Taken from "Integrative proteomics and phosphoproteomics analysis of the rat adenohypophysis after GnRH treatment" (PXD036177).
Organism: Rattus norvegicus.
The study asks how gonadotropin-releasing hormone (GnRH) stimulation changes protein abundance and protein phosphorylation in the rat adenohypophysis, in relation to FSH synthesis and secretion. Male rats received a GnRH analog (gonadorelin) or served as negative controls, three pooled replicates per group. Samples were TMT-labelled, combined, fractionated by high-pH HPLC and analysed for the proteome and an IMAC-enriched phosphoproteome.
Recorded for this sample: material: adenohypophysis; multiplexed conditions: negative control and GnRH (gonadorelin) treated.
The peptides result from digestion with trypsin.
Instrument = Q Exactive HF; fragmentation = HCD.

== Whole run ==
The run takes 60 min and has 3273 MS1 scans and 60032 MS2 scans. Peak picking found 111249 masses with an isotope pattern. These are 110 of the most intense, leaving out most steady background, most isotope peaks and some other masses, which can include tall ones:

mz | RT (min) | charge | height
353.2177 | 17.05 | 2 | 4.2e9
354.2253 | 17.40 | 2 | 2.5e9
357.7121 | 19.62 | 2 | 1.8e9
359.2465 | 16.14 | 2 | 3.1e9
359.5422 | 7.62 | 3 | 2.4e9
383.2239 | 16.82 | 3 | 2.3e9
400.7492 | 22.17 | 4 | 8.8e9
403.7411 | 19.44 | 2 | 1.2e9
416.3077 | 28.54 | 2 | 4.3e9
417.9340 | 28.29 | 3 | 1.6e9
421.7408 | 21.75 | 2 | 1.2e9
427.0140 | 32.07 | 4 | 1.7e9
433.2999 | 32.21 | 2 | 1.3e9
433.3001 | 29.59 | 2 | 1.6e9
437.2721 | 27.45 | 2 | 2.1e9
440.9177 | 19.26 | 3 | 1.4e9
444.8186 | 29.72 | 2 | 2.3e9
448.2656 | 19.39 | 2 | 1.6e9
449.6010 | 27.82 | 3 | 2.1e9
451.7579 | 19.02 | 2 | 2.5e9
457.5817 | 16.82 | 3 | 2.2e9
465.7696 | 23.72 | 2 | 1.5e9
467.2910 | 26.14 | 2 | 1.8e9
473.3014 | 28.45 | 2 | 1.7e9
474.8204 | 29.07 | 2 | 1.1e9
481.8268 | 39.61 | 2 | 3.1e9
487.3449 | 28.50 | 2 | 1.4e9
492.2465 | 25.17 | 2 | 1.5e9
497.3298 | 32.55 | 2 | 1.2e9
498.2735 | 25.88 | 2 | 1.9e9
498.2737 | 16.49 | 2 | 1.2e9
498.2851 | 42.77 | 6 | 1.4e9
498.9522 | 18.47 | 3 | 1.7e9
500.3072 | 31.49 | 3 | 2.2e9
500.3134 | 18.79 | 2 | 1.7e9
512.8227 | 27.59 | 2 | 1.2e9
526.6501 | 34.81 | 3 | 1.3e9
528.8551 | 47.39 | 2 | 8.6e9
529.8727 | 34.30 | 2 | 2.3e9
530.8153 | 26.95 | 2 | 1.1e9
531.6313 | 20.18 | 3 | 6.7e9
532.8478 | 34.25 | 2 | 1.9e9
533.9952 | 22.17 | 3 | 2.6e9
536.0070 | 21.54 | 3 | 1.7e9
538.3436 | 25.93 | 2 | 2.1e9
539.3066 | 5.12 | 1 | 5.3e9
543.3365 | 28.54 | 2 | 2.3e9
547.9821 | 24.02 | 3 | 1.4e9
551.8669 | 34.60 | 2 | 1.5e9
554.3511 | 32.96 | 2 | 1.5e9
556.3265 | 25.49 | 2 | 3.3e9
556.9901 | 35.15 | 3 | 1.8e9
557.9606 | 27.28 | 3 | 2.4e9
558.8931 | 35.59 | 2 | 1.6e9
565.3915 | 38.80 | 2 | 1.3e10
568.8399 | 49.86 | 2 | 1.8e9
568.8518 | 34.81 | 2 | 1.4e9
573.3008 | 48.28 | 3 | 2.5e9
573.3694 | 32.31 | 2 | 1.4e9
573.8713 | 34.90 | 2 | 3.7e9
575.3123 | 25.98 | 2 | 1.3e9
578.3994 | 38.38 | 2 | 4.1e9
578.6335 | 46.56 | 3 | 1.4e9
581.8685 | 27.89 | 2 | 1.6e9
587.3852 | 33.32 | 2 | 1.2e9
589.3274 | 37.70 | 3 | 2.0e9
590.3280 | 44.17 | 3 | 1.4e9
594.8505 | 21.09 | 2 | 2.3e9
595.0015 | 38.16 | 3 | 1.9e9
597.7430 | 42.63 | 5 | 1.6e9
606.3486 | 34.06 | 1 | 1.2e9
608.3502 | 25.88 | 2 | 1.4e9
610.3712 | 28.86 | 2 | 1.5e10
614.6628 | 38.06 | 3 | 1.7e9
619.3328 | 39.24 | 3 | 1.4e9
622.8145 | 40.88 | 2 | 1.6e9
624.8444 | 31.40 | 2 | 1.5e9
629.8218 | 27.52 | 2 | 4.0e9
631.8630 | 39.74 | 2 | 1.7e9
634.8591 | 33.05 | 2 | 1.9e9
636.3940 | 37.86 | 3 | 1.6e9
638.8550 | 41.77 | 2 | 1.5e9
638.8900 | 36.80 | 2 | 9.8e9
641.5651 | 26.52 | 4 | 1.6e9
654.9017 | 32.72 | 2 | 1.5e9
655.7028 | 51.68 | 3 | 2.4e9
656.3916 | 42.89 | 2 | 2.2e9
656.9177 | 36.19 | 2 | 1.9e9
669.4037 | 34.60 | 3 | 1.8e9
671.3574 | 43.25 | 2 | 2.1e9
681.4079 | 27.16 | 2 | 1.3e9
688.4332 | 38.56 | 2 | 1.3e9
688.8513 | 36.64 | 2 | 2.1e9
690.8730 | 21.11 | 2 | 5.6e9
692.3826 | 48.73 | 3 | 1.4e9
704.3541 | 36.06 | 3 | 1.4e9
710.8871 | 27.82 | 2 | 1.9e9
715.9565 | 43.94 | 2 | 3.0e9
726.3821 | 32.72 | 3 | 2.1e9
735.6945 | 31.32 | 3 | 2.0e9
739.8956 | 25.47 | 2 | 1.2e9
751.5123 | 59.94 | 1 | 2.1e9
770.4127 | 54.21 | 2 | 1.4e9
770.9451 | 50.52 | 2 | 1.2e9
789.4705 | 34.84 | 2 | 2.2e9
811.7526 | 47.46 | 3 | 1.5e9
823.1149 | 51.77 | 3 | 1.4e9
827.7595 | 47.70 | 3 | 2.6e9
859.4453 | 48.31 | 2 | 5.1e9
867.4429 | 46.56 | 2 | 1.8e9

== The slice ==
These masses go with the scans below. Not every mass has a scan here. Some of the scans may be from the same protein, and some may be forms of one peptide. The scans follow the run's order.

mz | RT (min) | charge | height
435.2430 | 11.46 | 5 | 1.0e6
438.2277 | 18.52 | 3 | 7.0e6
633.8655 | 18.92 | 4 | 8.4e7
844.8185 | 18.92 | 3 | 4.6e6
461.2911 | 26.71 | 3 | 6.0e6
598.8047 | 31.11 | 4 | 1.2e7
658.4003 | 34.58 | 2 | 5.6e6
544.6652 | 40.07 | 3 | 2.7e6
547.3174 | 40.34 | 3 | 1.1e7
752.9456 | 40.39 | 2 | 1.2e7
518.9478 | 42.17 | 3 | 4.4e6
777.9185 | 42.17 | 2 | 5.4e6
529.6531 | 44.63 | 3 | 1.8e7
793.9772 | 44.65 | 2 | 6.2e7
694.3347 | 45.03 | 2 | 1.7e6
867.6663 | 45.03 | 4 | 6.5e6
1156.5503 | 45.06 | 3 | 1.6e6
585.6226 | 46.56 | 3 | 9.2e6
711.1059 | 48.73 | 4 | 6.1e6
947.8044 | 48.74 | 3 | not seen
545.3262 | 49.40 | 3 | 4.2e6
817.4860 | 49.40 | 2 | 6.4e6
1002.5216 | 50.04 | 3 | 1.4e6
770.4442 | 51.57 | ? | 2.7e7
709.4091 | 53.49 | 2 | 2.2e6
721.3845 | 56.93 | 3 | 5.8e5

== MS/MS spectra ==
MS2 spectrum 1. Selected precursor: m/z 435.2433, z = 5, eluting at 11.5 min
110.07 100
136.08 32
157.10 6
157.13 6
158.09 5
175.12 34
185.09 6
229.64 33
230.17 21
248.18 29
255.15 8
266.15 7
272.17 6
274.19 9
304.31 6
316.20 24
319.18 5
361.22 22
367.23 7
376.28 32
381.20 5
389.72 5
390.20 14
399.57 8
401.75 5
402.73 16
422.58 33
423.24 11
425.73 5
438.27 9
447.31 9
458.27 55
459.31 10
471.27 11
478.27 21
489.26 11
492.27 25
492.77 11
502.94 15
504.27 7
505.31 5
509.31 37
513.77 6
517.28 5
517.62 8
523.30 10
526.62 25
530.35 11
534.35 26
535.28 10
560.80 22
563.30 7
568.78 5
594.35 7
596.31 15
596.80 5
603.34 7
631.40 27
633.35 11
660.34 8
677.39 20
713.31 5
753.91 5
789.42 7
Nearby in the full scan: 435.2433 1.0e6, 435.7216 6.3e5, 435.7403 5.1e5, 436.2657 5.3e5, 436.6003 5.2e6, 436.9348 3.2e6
Likeliest peptide: no peptide assigned

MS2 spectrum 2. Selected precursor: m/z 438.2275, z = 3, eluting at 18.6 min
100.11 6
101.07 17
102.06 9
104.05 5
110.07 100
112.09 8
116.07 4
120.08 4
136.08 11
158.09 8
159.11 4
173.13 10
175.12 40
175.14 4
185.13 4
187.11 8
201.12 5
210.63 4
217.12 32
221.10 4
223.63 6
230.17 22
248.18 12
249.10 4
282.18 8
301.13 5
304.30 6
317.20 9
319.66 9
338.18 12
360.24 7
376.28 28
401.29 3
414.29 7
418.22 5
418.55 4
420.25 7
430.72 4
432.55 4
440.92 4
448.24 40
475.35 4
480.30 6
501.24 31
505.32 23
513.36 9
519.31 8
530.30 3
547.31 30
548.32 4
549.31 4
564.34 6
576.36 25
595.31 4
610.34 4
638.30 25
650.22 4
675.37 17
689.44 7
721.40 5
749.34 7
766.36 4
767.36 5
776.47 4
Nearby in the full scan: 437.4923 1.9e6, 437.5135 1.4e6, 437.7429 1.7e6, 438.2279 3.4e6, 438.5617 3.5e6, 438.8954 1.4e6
Likeliest peptide: (tmt)-SMVQHYYR (0.99)
Annotation:
- 175.12: y1 +R
- 338.18: y2 +Y
- 501.24: y3 +Y
- 638.30: y4 +H
- 319.66: y4++
- 766.36: y5 +Q
- 317.20: b1 +(tmt)-S
- 448.24: b2 +M
- 547.31: b3 +V
- 675.37: b4 +Q
- 158.09: y1-NH3
- 749.34: y5-NH3
- 420.25: a2
- 519.31: a3
- 432.55: p-NH3+++
- 301.13: int(HY)
- 101.07: Imm-Q
- 104.05: Imm-M
- 110.07: Imm-H
- 112.09: Imm-R-NH3
- 136.08: Imm-Y
- 230.17: tag ion

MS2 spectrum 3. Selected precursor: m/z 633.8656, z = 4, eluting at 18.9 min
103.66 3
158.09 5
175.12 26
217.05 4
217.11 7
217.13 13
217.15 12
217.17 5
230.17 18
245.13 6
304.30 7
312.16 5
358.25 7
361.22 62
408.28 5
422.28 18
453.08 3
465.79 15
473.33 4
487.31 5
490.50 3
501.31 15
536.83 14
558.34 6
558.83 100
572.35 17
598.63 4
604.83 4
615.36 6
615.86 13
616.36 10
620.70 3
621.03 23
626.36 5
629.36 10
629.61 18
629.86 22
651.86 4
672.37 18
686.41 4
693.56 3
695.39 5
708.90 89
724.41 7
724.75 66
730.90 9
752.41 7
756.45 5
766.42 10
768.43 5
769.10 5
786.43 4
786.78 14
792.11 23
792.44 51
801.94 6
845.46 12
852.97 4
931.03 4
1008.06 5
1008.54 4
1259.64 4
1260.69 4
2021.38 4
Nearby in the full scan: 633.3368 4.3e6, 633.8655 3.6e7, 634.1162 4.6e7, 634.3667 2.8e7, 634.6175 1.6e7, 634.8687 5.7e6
Likeliest peptide: (tmt)-K(tmt)QQSAAASADSK(tmt)PVDVSR (0.99)
Annotation:
- 175.12: y1 +R
- 361.22: y3 +VS
- 672.37: y6 +PVD
- 558.83: y8++ +SK(tmt)
- 651.86: y10++ +AD
- 695.39: y11++ +S
- 730.90: y12++ +A
- 766.42: y13++ +A
- 801.94: y14++ +A
- 845.46: y15++ +S
- 358.25: b2++ +(tmt)-K(tmt)Q
- 422.28: b3++ +Q
- 465.79: b4++ +S
- 501.31: b5++ +A
- 536.83: b6++ +A
- 572.35: b7++ +A
- 615.86: b8++ +S
- 708.90: b10++ +AD
- 752.41: b11++ +S
- 931.03: b12++ +K(tmt)
- 621.03: b12+++
- 686.41: b14+++ +PV
- 724.75: b15+++ +D
- 786.78: b17+++ +VS
- 158.09: y1-NH3
- 245.13: y2-NH3
- 629.36: p-H2O++++
- 629.61: p-NH3++++
- 312.16: int(PVD)
- 230.17: tag ion

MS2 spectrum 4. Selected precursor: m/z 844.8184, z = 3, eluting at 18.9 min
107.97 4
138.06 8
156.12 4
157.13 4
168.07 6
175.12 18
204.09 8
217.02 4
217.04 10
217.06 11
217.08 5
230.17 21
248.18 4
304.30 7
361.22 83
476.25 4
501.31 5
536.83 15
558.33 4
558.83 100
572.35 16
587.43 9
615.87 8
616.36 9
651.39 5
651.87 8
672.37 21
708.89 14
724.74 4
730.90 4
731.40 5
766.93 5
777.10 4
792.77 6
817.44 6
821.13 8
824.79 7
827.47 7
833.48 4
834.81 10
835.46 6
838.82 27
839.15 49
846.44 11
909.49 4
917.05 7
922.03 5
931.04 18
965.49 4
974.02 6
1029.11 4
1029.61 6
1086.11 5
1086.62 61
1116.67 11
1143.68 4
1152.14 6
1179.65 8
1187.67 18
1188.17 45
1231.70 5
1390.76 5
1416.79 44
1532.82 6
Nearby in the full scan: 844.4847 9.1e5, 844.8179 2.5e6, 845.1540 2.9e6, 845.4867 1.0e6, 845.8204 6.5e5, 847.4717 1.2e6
The same neutral mass as scan 3, at another charge and at about the same time. Recurring here: scan 3's b10++, b12++, y1, y3, y6, y8++, y10++ and y12++.
Likeliest peptide: (tmt)-K(tmt)QQSAAASADSK(tmt)PVDVSR (0.99)
Annotation:
- 175.12: y1 +R
- 361.22: y3 +VS
- 476.25: y4 +D
- 672.37: y6 +PV
- 1116.67: y8 +SK(tmt)
- 558.83: y8++
- 1231.70: y9 +D
- 651.87: y10++ +A
- 730.90: y12++ +AS
- 909.49: y16++
- 587.43: b1 +(tmt)-K(tmt)
- 501.31: b5++
- 536.83: b6++ +A
- 1143.68: b7 +A
- 572.35: b7++
- 615.87: b8++ +S
- 651.39: b9++ +A
- 1416.79: b10 +D
- 708.89: b10++
- 931.04: b12++ +SK(tmt)
- 1029.11: b14++ +PV
- 1086.62: b15++ +D
- 1179.65: b17++ +VS
- 922.03: b12-H2O++
- 838.82: p-H2O+++
- 839.15: p-NH3+++
- 230.17: tag ion
- 731.40: y12++ M+1
- 1029.61: b14++ M+1

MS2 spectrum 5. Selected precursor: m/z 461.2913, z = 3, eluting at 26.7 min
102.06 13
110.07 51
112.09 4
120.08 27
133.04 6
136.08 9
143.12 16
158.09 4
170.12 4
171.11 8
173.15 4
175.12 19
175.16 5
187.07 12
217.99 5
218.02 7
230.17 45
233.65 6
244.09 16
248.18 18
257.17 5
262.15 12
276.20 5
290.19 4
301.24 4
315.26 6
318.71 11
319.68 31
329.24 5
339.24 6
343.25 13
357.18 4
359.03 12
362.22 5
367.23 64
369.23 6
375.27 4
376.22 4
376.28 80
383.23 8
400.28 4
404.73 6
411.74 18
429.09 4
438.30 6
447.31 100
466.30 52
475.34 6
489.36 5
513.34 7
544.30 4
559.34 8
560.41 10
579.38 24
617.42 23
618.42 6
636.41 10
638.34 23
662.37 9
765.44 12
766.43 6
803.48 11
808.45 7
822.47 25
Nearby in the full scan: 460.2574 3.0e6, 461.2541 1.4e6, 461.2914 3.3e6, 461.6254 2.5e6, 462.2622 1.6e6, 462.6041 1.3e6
Likeliest peptide: (tmt)-HVLGEGLAK(tmt) (0.99)
Annotation:
- 376.28: y1 +K(tmt)
- 447.31: y2 +A
- 617.42: y4 +GL
- 803.48: y6 +GE
- 367.23: b1 +(tmt)-H
- 466.30: b2 +V
- 233.65: b2++
- 579.38: b3 +L
- 290.19: b3++
- 318.71: b4++ +G
- 765.44: b5 +E
- 383.23: b5++
- 822.47: b6 +G
- 411.74: b6++
- 339.24: a1
- 438.30: a2
- 143.12: int(LG-CO)
- 171.11: int(LG)
- 187.07: int(GE)
- 244.09: int(GEG)
- 357.18: int(LGEG)
- 102.06: Imm-E
- 110.07: Imm-H
- 230.17: tag ion

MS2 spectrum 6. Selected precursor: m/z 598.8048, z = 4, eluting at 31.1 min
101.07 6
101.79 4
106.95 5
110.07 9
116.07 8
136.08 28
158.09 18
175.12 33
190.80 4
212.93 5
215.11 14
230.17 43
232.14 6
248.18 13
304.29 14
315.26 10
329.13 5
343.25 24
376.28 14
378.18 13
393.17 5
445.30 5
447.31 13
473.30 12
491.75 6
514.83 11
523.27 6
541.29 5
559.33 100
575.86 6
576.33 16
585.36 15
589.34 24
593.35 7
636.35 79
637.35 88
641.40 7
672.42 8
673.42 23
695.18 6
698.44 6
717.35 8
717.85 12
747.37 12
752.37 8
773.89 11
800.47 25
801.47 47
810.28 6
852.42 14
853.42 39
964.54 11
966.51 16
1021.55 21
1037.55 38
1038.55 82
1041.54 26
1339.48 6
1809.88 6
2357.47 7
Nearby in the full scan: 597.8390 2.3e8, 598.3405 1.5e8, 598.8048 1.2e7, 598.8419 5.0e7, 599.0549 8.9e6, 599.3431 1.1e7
Likeliest peptide: no confident match
A peptide near this m/z would explain some peaks: (tmt)-LTDIQYGR, charge 2, m/z 597.84; its peaks: y1 175.12, y2 232.14, y4 523.27, b3 559.33, y5 636.35, b4 672.42, b5 800.47, y7 852.42

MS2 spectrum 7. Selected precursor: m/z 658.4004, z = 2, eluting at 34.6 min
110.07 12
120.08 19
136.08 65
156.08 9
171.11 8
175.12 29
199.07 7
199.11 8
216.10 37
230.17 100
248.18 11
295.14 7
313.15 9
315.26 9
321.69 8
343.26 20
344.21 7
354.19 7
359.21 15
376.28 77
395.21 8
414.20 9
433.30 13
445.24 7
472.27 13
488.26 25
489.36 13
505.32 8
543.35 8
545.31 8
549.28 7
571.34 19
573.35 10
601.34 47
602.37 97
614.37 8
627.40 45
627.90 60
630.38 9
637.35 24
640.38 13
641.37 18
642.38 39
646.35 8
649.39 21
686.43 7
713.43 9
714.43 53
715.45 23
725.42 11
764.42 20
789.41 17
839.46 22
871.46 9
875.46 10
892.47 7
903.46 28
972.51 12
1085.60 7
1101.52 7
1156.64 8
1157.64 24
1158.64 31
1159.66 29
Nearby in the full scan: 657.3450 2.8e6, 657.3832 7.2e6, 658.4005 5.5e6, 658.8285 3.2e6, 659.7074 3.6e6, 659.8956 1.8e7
Likeliest peptide: (tmt)-EELIPEK(tmt) (0.95); alternatively (tmt)-EELLPEK(tmt) (0.05)
Leucine and isoleucine cannot be told apart here.
Annotation under the best match:
- 376.28: y1 +K(tmt)
- 505.32: y2 +E
- 602.37: y3 +P
- 715.45: y4 +I
- 359.21: b1 +(tmt)-E
- 488.26: b2 +E
- 601.34: b3 +L
- 714.43: b4 +I
- 573.35: a3
- 686.43: a4
- 649.39: p-H2O++
- 230.17: tag ion

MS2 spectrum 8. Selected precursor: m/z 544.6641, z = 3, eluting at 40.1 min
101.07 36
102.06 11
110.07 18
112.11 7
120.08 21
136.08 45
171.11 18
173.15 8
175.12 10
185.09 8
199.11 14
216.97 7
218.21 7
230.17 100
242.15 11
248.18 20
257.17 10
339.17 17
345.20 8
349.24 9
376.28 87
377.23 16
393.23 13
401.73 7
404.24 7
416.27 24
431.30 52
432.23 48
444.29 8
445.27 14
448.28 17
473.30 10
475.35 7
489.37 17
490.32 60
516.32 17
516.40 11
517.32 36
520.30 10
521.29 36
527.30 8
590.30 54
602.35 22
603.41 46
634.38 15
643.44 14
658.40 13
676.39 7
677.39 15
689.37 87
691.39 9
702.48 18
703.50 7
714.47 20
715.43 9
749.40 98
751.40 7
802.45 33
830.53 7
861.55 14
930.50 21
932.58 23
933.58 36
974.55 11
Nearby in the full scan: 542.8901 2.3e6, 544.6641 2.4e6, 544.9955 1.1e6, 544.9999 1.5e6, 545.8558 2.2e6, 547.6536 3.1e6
Likeliest peptide: (tmt)-STGDVIQVINK(tmt) (0.99)
Annotation:
- 376.28: y1 +K(tmt)
- 490.32: y2 +N
- 603.41: y3 +I
- 702.48: y4 +V
- 830.53: y5 +Q
- 658.40: y10++
- 590.30: b4
- 689.37: b5 +V
- 802.45: b6 +I
- 930.50: b7 +Q
- 473.30: y2-NH3
- 101.07: Imm-Q
- 230.17: tag ion

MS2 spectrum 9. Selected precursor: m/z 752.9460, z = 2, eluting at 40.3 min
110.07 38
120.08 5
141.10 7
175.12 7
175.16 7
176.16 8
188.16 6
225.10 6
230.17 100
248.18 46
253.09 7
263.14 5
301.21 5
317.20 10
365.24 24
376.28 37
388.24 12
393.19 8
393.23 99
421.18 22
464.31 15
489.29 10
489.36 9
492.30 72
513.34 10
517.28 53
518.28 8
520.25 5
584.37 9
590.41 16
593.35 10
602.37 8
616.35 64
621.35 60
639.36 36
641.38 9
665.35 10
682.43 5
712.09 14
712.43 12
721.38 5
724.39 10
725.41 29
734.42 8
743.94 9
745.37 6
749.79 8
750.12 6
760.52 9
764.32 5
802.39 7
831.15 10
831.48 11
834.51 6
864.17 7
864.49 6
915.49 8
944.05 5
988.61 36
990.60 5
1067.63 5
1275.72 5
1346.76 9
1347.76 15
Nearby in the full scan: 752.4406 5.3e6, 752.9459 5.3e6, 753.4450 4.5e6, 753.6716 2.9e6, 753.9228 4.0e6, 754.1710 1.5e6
Likeliest peptide: (tmt)-SAEPMGITLK(tmt) (0.99)
Annotation:
- 376.28: y1 +K(tmt)
- 489.36: y2 +L
- 590.41: y3 +T
- 760.52: y5 +GI
- 988.61: y7 +PM
- 317.20: b1 +(tmt)-S
- 388.24: b2 +A
- 517.28: b3 +E
- 745.37: b5 +PM
- 915.49: b7 +GI
- 489.29: a3
- 743.94: p-H2O++
- 230.17: tag ion

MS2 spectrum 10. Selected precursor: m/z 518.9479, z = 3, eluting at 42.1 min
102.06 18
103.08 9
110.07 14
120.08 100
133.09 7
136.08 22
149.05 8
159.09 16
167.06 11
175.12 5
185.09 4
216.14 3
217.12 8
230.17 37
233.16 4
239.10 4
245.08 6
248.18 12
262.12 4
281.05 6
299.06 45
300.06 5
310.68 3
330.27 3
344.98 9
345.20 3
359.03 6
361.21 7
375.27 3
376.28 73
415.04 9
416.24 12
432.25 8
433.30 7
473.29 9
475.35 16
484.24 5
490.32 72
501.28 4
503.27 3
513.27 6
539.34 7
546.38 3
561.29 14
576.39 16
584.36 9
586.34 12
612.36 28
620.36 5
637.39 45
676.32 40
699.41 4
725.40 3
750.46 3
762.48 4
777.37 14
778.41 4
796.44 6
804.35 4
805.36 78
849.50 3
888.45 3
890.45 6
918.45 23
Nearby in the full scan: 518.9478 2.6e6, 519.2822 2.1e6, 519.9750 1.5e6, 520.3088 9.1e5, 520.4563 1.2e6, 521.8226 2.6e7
Likeliest peptide: (tmt)-MAEDELFNK(tmt) (0.99)
Annotation:
- 376.28: y1 +K(tmt)
- 490.32: y2 +N
- 637.39: y3 +F
- 361.21: b1 +(tmt)-M
- 432.25: b2 +A
- 561.29: b3 +E
- 676.32: b4 +D
- 805.36: b5 +E
- 918.45: b6 +L
- 473.29: y2-NH3
- 620.36: y3-NH3
- 310.68: y3-NH3++
- 777.37: a5
- 890.45: a6
- 513.27: p-NH3+++
- 245.08: int(ED)
- 262.12: int(FN)
- 102.06: Imm-E
- 120.08: Imm-F
- 230.17: tag ion

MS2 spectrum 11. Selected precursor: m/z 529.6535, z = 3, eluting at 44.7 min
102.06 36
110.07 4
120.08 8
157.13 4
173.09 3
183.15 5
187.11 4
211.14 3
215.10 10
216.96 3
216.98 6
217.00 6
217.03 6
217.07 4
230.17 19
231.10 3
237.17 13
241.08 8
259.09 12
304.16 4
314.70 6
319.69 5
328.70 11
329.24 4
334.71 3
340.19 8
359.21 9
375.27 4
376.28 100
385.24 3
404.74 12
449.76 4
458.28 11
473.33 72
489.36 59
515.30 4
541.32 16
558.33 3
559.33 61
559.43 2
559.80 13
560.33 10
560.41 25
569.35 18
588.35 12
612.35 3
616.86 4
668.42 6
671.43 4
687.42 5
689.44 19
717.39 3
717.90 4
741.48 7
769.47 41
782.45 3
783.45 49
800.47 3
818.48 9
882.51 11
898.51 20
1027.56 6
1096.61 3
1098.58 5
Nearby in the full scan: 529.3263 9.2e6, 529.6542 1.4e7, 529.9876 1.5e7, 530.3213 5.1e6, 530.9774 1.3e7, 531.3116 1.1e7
Likeliest peptide: (tmt)-VETPLEEAIK(tmt) (0.99)
Annotation:
- 376.28: y1 +K(tmt)
- 489.36: y2 +I
- 689.44: y4 +EA
- 818.48: y5 +E
- 329.24: b1 +(tmt)-V
- 458.28: b2 +E
- 559.33: b3 +T
- 769.47: b5 +PL
- 898.51: b6 +E
- 1027.56: b7 +E
- 1098.58: b8 +A
- 671.43: y4-H2O
- 800.47: y5-H2O
- 541.32: b3-H2O
- 741.48: a5
- 183.15: int(PL-CO)
- 211.14: int(PL)
- 231.10: int(ET)
- 241.08: int(EE-H2O)
- 259.09: int(EE)
- 340.19: int(PLE)
- 102.06: Imm-E
- 230.17: tag ion

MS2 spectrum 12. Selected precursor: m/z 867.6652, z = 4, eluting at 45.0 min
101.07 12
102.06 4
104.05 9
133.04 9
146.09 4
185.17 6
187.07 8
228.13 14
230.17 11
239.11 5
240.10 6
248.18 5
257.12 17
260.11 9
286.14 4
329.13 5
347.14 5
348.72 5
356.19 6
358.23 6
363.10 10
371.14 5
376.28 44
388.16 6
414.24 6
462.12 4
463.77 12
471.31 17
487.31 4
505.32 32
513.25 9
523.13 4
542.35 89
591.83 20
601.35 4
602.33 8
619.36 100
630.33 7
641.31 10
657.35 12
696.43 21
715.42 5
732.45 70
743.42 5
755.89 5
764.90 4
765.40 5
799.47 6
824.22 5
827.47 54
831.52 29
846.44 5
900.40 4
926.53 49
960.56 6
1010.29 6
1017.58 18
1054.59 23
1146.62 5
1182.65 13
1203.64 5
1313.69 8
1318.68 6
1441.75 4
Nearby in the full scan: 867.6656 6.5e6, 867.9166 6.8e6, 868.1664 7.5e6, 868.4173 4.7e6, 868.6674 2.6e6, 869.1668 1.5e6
Likeliest peptide: (tmt)-QLAPGMVQQMQSVC(cam)SDC(cam)N(deam)GEGEVINEK(tmt) (0.90)
Annotation:
- 376.28: y1 +K(tmt)
- 505.32: y2 +E
- 619.36: y3 +N
- 732.45: y4 +I
- 831.52: y5 +V
- 960.56: y6 +E
- 1017.58: y7 +G
- 1146.62: y8 +E
- 1203.64: y9 +G
- 1318.68: y10 +N(deam)
- 358.23: b1 +(tmt)-Q
- 471.31: b2 +L
- 542.35: b3 +A
- 696.43: b5 +PG
- 827.47: b6 +M
- 926.53: b7 +V
- 1054.59: b8 +Q
- 1182.65: b9 +Q
- 1313.69: b10 +M
- 1441.75: b11 +Q
- 487.31: y2-H2O
- 601.35: y3-H2O
- 715.42: y4-NH3
- 799.47: a6
- 187.07: int(GE)
- 228.13: int(VQ)
- 257.12: int(QQ)
- 260.11: int(QM)
- 286.14: int(GEV)
- 329.13: int(MQS-H2O)
- 347.14: int(MQS)
- 356.19: int(VQQ)
- 363.10: int(C(cam)SD)
- 388.16: int(QQM)
- 513.25: int(PGMVQ)
- 523.13: int(C(cam)SDC(cam))
- 641.31: int(PGMVQQ)
- 101.07: Imm-Q
- 102.06: Imm-E
- 104.05: Imm-M
- 133.04: Imm-C(cam)
- 230.17: tag ion

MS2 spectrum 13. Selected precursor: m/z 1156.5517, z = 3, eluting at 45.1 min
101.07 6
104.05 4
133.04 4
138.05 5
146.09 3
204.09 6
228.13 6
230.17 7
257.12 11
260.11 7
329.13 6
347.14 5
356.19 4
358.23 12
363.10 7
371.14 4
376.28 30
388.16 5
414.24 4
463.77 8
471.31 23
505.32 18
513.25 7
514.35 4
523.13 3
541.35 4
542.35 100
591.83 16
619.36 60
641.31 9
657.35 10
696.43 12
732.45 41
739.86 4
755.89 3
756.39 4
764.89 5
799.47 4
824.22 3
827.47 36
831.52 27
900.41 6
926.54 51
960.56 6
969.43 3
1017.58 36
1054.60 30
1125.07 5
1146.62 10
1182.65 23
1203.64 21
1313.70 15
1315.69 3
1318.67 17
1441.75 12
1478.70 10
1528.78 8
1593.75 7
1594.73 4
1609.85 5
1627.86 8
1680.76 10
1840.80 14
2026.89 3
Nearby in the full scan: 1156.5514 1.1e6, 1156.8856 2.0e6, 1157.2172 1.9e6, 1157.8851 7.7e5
Same neutral mass as scan 12, in a different charge state and at about the same time. Recurring here: that scan's y3, y4, y5, y6, y7, y8, y9 and y10.
Likeliest peptide: (tmt)-QLAPGMVQQMQSVC(cam)SDC(cam)N(deam)GEGEVINEK(tmt) (0.99)
Annotation:
- 376.28: y1 +K(tmt)
- 505.32: y2 +E
- 619.36: y3 +N
- 732.45: y4 +I
- 831.52: y5 +V
- 960.56: y6 +E
- 1017.58: y7 +G
- 1146.62: y8 +E
- 1203.64: y9 +G
- 1318.67: y10 +N(deam)
- 1478.70: y11 +C(cam)
- 739.86: y11++
- 1680.76: y13 +SD
- 1840.80: y14 +C(cam)
- 2026.89: y16 +SV
- 358.23: b1 +(tmt)-Q
- 471.31: b2 +L
- 542.35: b3 +A
- 696.43: b5 +PG
- 827.47: b6 +M
- 926.54: b7 +V
- 1054.60: b8 +Q
- 1182.65: b9 +Q
- 1313.70: b10 +M
- 1441.75: b11 +Q
- 1528.78: b12 +S
- 1627.86: b13 +V
- 1609.85: b13-H2O
- 514.35: a3
- 799.47: a6
- 228.13: int(VQ)
- 257.12: int(QQ)
- 260.11: int(QM)
- 329.13: int(MQS-H2O)
- 347.14: int(MQS)
- 356.19: int(VQQ)
- 363.10: int(C(cam)SD)
- 388.16: int(QQM)
- 513.25: int(PGMVQ)
- 523.13: int(C(cam)SDC(cam))
- 641.31: int(PGMVQQ)
- 101.07: Imm-Q
- 104.05: Imm-M
- 133.04: Imm-C(cam)
- 230.17: tag ion

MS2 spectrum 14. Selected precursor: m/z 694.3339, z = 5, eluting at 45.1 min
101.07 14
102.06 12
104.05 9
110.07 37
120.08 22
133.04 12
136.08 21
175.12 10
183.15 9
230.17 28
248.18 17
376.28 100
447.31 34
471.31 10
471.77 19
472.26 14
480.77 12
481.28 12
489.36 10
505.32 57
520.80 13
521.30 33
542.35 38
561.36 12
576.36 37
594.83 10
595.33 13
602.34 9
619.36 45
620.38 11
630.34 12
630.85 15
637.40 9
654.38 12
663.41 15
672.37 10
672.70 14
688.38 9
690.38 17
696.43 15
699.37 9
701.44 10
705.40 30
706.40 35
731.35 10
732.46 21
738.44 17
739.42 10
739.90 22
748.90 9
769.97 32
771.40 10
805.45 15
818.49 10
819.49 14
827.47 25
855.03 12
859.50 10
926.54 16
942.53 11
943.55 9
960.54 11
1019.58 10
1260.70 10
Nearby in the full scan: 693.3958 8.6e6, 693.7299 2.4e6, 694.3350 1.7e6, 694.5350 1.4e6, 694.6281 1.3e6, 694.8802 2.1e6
Same neutral mass as scan 13, at another charge and at about the same time. Shared peaks include scan 13's b3, b5, b6, b7, y1, y2, y3 and y4.
Likeliest peptide: (tmt)-QLAPGMVQQMQSVC(cam)SDC(cam)N(deam)GEGEVINEK(tmt) (0.75)
Annotation:
- 376.28: y1 +K(tmt)
- 505.32: y2 +E
- 619.36: y3 +N
- 732.46: y4 +I
- 602.34: y9++
- 471.31: b2 +(tmt)-QL
- 542.35: b3 +A
- 696.43: b5 +PG
- 827.47: b6 +M
- 926.54: b7 +V
- 472.26: y6-NH3++
- 731.35: y11-NH3++
- 101.07: Imm-Q
- 102.06: Imm-E
- 104.05: Imm-M
- 133.04: Imm-C(cam)
- 230.17: tag ion

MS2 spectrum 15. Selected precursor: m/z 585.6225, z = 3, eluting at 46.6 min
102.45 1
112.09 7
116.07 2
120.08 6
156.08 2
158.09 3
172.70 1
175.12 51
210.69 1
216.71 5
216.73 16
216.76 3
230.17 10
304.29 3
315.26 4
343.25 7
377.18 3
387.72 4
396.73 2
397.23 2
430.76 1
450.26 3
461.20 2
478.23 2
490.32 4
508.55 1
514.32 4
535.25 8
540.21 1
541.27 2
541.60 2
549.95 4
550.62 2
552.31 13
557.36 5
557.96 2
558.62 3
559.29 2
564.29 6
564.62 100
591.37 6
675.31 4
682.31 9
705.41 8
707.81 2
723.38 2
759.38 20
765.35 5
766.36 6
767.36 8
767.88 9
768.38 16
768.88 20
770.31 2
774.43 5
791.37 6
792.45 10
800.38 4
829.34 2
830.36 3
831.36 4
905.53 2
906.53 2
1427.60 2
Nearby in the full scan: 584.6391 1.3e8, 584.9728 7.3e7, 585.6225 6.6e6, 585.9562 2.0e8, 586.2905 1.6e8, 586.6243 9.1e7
Likeliest peptide: no confident match

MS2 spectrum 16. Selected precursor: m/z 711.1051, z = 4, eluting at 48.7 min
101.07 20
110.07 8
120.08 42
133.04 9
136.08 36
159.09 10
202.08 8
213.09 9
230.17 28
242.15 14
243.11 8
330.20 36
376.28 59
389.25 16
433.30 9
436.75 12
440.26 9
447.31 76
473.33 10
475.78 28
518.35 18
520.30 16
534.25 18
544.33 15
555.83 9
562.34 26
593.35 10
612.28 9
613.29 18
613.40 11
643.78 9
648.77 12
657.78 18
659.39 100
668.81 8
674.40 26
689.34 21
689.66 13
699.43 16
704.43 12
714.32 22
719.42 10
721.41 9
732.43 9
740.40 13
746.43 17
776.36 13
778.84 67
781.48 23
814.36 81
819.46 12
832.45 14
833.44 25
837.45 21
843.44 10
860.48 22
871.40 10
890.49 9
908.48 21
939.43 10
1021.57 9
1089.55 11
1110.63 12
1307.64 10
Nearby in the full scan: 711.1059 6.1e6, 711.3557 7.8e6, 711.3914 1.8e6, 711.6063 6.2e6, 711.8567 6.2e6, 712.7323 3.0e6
Likeliest peptide: (tmt)-DMHYYQSC(cam)LEAILQNSPDAK(tmt) (0.99)
Annotation:
- 376.28: y1 +K(tmt)
- 447.31: y2 +A
- 562.34: y3 +D
- 659.39: y4 +P
- 330.20: y4++
- 746.43: y5 +S
- 860.48: y6 +N
- 613.29: b3 +(tmt)-DMH
- 776.36: b4 +Y
- 939.43: b5 +Y
- 534.25: b6++ +Q
- 657.78: b8++ +SC(cam)
- 714.32: b9++ +L
- 778.84: b10++ +E
- 814.36: b11++ +A
- 544.33: y3-H2O
- 843.44: y6-NH3
- 648.77: b8-H2O++
- 202.08: int(NS)
- 213.09: int(PD)
- 242.15: int(LQ)
- 243.11: int(QN)
- 101.07: Imm-Q
- 110.07: Imm-H
- 133.04: Imm-C(cam)
- 136.08: Imm-Y
- 230.17: tag ion

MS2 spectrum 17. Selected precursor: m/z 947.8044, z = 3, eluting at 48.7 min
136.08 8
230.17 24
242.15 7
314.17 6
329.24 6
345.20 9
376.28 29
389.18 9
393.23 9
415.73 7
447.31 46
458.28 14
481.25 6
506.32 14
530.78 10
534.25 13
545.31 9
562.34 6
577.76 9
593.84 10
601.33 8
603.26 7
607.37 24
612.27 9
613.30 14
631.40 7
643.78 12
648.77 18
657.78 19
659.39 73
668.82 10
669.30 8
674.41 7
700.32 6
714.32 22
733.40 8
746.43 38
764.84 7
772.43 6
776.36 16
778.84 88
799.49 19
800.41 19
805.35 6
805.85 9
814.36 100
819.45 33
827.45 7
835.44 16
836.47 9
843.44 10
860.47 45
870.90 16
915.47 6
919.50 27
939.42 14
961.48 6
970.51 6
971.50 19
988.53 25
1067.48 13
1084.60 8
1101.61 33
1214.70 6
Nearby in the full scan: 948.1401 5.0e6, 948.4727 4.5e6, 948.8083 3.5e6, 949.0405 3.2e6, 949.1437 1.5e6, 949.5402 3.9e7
Same neutral mass as scan 16, in a different charge state and at about the same time. Shared peaks include scan 16's b10++, b11++, y1, y2, y3, y4, y5 and y6.
Likeliest peptide: (tmt)-DMHYYQSC(cam)LEAILQNSPDAK(tmt) (0.99)
Annotation:
- 376.28: y1 +K(tmt)
- 447.31: y2 +A
- 562.34: y3 +D
- 659.39: y4 +P
- 746.43: y5 +S
- 860.47: y6 +N
- 988.53: y7 +Q
- 1101.61: y8 +L
- 1214.70: y9 +I
- 345.20: b1 +(tmt)-D
- 613.30: b3 +MH
- 776.36: b4 +Y
- 1067.48: b6 +YQ
- 534.25: b6++
- 577.76: b7++ +S
- 657.78: b8++ +C(cam)
- 714.32: b9++ +L
- 778.84: b10++ +E
- 814.36: b11++ +A
- 870.90: b12++ +I
- 545.31: y3-NH3
- 843.44: y6-NH3
- 971.50: y7-NH3
- 1084.60: y8-NH3
- 835.44: y13-H2O++
- 648.77: b8-H2O++
- 805.35: b11-H2O++
- 805.85: b11-NH3++
- 242.15: int(LQ)
- 314.17: int(LEA)
- 136.08: Imm-Y
- 230.17: tag ion

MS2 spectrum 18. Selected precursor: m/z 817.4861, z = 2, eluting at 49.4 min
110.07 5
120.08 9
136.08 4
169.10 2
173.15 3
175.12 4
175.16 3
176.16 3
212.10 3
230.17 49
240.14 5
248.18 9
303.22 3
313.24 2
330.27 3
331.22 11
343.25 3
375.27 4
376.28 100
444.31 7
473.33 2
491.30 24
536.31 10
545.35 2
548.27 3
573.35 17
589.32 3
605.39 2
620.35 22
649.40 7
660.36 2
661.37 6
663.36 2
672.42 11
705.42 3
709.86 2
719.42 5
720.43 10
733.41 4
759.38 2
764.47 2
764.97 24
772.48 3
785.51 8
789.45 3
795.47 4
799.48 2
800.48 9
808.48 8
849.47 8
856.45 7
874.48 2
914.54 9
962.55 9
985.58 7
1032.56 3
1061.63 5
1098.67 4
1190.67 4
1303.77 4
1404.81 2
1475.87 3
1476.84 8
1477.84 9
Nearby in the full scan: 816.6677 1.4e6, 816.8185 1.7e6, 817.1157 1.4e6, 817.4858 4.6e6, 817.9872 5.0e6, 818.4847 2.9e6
Likeliest peptide: (tmt)-TLEVLEALC(cam)K(tmt) (0.99)
Annotation:
- 376.28: y1 +K(tmt)
- 536.31: y2 +C(cam)
- 649.40: y3 +L
- 720.43: y4 +A
- 849.47: y5 +E
- 962.55: y6 +L
- 1061.63: y7 +V
- 1190.67: y8 +E
- 1303.77: y9 +L
- 331.22: b1 +(tmt)-T
- 444.31: b2 +L
- 573.35: b3 +E
- 672.42: b4 +V
- 785.51: b5 +L
- 914.54: b6 +E
- 985.58: b7 +A
- 1098.67: b8 +L
- 303.22: a1
- 545.35: a3
- 808.48: p-H2O++
- 230.17: tag ion

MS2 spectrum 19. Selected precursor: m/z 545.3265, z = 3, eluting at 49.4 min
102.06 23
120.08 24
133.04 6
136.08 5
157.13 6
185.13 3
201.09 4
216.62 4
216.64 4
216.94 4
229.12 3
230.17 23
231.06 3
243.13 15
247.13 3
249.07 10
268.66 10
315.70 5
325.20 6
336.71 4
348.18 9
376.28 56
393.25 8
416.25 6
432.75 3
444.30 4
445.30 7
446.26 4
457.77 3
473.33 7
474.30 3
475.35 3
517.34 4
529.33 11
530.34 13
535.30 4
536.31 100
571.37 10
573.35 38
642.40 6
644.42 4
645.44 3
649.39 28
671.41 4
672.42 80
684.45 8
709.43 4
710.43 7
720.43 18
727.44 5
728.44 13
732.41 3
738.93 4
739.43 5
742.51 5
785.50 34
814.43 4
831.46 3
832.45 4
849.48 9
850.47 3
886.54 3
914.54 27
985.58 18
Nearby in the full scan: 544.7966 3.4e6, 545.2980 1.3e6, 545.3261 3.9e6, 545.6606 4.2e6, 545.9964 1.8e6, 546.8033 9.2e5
Same neutral mass as scan 18, at another charge and at about the same time. Recurring here: that scan's b5, b6, b7, y1, y2, y3, y4 and y5.
Likeliest peptide: (tmt)-TLEVLEALC(cam)K(tmt) (0.99)
Annotation:
- 376.28: y1 +K(tmt)
- 536.31: y2 +C(cam)
- 268.66: y2++
- 649.39: y3 +L
- 325.20: y3++
- 720.43: y4 +A
- 849.48: y5 +E
- 444.30: b2 +(tmt)-TL
- 573.35: b3 +E
- 672.42: b4 +V
- 785.50: b5 +L
- 914.54: b6 +E
- 985.58: b7 +A
- 831.46: y5-H2O
- 832.45: y5-NH3
- 644.42: a4
- 886.54: a6
- 157.13: int(AL-CO)
- 185.13: int(AL)
- 201.09: int(EA)
- 229.12: int(EV)
- 243.13: int(LE)
- 102.06: Imm-E
- 133.04: Imm-C(cam)
- 230.17: tag ion

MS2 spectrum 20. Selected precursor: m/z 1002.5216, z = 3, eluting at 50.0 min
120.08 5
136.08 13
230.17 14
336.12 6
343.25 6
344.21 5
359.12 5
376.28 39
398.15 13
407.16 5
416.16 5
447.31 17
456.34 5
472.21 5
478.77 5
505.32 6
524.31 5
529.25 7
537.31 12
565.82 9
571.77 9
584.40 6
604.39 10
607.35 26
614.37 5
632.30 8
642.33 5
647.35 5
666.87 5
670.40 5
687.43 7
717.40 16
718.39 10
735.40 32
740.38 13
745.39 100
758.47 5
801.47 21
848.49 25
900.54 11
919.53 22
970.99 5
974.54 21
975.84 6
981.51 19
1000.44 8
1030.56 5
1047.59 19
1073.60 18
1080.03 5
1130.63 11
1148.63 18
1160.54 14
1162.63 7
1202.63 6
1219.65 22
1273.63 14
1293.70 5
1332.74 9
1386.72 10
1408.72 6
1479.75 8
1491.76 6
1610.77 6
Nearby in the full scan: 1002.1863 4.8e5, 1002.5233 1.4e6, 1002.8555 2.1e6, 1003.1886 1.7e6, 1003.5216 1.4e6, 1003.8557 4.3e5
Likeliest peptide: (tmt)-NAC(cam)GIPC(cam)SALLQDDITQAIQC(cam)AK(tmt) (0.90)
Annotation:
- 376.28: y1 +K(tmt)
- 447.31: y2 +A
- 607.35: y3 +C(cam)
- 735.40: y4 +Q
- 848.49: y5 +I
- 919.53: y6 +A
- 1047.59: y7 +Q
- 1148.63: y8 +T
- 1491.76: y11 +DDI
- 344.21: b1 +(tmt)-N
- 632.30: b4 +AC(cam)G
- 745.39: b5 +I
- 1160.54: b9
- 1273.63: b10 +L
- 1386.72: b11 +L
- 717.40: y4-H2O
- 1030.56: y7-NH3
- 1130.63: y8-H2O
- 565.82: y8-H2O++
- 359.12: int(QDD)
- 416.16: int(PC(cam)SA)
- 472.21: int(LQDD)
- 529.25: int(PC(cam)SAL)
- 642.33: int(PC(cam)SALL)
- 230.17: tag ion

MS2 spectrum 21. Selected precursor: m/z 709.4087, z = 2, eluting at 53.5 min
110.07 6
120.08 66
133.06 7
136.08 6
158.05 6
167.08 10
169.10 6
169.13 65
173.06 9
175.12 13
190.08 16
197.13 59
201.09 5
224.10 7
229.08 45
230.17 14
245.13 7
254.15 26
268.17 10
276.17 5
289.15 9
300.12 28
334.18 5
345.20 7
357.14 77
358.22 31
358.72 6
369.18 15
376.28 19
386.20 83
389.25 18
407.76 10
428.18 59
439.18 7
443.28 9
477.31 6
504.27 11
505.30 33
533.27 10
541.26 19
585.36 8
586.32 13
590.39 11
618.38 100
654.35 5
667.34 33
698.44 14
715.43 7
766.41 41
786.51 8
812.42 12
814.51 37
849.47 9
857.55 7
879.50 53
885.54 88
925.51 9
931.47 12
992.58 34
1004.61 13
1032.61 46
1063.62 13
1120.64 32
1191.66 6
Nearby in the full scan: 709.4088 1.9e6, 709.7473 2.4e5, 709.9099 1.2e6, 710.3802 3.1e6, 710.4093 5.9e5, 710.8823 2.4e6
Likeliest peptide: (tmt)-QFLPVAFPVGN (0.99)
Annotation:
- 133.06: y1 +N
- 190.08: y2 +G
- 289.15: y3 +V
- 386.20: y4 +P
- 533.27: y5 +F
- 505.30: b2 +(tmt)-QF
- 618.38: b3 +L
- 715.43: b4 +P
- 814.51: b5 +V
- 885.54: b6 +A
- 1032.61: b7 +F
- 173.06: y2-NH3
- 369.18: y4-NH3
- 477.31: a2
- 590.39: a3
- 786.51: a5
- 1004.61: a7
- 254.15: int(PVG)
- 268.17: int(PVA)
- 120.08: Imm-F
- 230.17: tag ion

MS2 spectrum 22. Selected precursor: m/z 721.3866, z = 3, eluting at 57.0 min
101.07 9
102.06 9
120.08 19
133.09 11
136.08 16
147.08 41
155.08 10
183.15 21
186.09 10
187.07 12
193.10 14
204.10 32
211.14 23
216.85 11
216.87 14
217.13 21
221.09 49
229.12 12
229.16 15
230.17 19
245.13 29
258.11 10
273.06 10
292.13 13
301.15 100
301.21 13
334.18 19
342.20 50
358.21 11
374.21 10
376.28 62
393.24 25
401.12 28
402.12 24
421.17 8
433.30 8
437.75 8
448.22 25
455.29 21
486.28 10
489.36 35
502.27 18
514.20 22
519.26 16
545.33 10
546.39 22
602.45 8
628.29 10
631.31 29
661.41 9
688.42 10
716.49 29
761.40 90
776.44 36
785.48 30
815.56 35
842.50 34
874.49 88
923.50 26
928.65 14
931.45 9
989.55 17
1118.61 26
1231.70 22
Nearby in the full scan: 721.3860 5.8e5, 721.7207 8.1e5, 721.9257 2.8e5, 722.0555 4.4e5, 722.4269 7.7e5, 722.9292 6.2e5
Likeliest peptide: (tmt)-APFSELPFLPLYQEPGQ (0.99)
Annotation:
- 147.08: y1 +Q
- 204.10: y2 +G
- 301.15: y3 +P
- 931.45: y8
- 301.21: b1 +(tmt)-A
- 545.33: b3 +PF
- 761.40: b5 +SE
- 874.49: b6 +L
- 1118.61: b8 +PF
- 1231.70: b9 +L
- 186.09: y2-H2O
- 187.07: y2-NH3
- 358.21: int(LPF)
- 374.21: int(PLY)
- 421.17: int(YQE)
- 502.27: int(PLYQ)
- 631.31: int(PLYQE)
- 101.07: Imm-Q
- 102.06: Imm-E
- 120.08: Imm-F
- 136.08: Imm-Y
- 230.17: tag ion

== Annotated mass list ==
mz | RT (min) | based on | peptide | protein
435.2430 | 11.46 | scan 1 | not assigned | -
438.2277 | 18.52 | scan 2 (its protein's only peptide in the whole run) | (tmt)-SMVQHYYR | Rab33b (rests on one peptide)
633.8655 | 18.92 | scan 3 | (tmt)-K(tmt)QQSAAASADSK(tmt)PVDVSR | Aimp1
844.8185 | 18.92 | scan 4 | (tmt)-K(tmt)QQSAAASADSK(tmt)PVDVSR | Aimp1
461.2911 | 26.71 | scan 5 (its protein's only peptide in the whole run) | (tmt)-HVLGEGLAK(tmt) | Probable helicase with zinc finger domain (A6HK83) (rests on one peptide)
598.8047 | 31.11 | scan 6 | not assigned | -
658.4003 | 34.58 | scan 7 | (tmt)-EELIPEK(tmt) | Naa15
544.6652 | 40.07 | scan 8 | (tmt)-STGDVIQVINK(tmt) | Mpp1
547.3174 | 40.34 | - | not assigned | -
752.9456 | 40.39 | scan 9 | (tmt)-SAEPMGITLK(tmt) | Mpp1
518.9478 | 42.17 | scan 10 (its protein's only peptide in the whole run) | (tmt)-MAEDELFNK(tmt) | Nup107 (rests on one peptide)
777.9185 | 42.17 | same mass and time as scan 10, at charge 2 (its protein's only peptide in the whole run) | (tmt)-MAEDELFNK(tmt) | Nup107 (rests on one peptide)
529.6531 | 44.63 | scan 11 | (tmt)-VETPLEEAIK(tmt) | Naa15
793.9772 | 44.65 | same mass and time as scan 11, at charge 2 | (tmt)-VETPLEEAIK(tmt) | Naa15
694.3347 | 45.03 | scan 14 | (tmt)-QLAPGMVQQMQSVC(cam)SDC(cam)N(deam)GEGEVINEK(tmt) (uncertain) | Dnaja2, if the peptide is right
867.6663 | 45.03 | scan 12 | (tmt)-QLAPGMVQQMQSVC(cam)SDC(cam)N(deam)GEGEVINEK(tmt) | Dnaja2
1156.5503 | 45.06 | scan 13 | (tmt)-QLAPGMVQQMQSVC(cam)SDC(cam)N(deam)GEGEVINEK(tmt) | Dnaja2
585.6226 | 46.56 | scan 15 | not assigned | -
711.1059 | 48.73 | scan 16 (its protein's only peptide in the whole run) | (tmt)-DMHYYQSC(cam)LEAILQNSPDAK(tmt) | Rraga (rests on one peptide)
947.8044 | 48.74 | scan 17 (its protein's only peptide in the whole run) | (tmt)-DMHYYQSC(cam)LEAILQNSPDAK(tmt) | Rraga (rests on one peptide)
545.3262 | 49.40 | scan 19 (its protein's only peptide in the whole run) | (tmt)-TLEVLEALC(cam)K(tmt) | Borcs6 (rests on one peptide)
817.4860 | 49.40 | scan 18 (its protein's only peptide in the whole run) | (tmt)-TLEVLEALC(cam)K(tmt) | Borcs6 (rests on one peptide)
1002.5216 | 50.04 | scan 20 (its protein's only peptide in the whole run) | (tmt)-NAC(cam)GIPC(cam)SALLQDDITQAIQC(cam)AK(tmt) | Lyz1 (or a close relative) (rests on one peptide)
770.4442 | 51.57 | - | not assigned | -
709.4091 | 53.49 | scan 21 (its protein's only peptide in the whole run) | (tmt)-QFLPVAFPVGN | Atp13a1 (rests on one peptide)
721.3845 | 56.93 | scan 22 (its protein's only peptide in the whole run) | (tmt)-APFSELPFLPLYQEPGQ | Nrip2 (rests on one peptide)

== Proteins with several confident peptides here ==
- Scans 7 and 11: 2 peptides of N(alpha)-acetyltransferase 15, NatA auxiliary subunit (Naa15, D3ZD89). These scans cover residues 640-646 and 650-659 of its 865 residues.
- Scans 8 and 9: 2 peptides of 55 kDa erythrocyte membrane protein (Mpp1, Q6F6B2). These scans cover residues 78-87 and 188-198 of its 467 residues.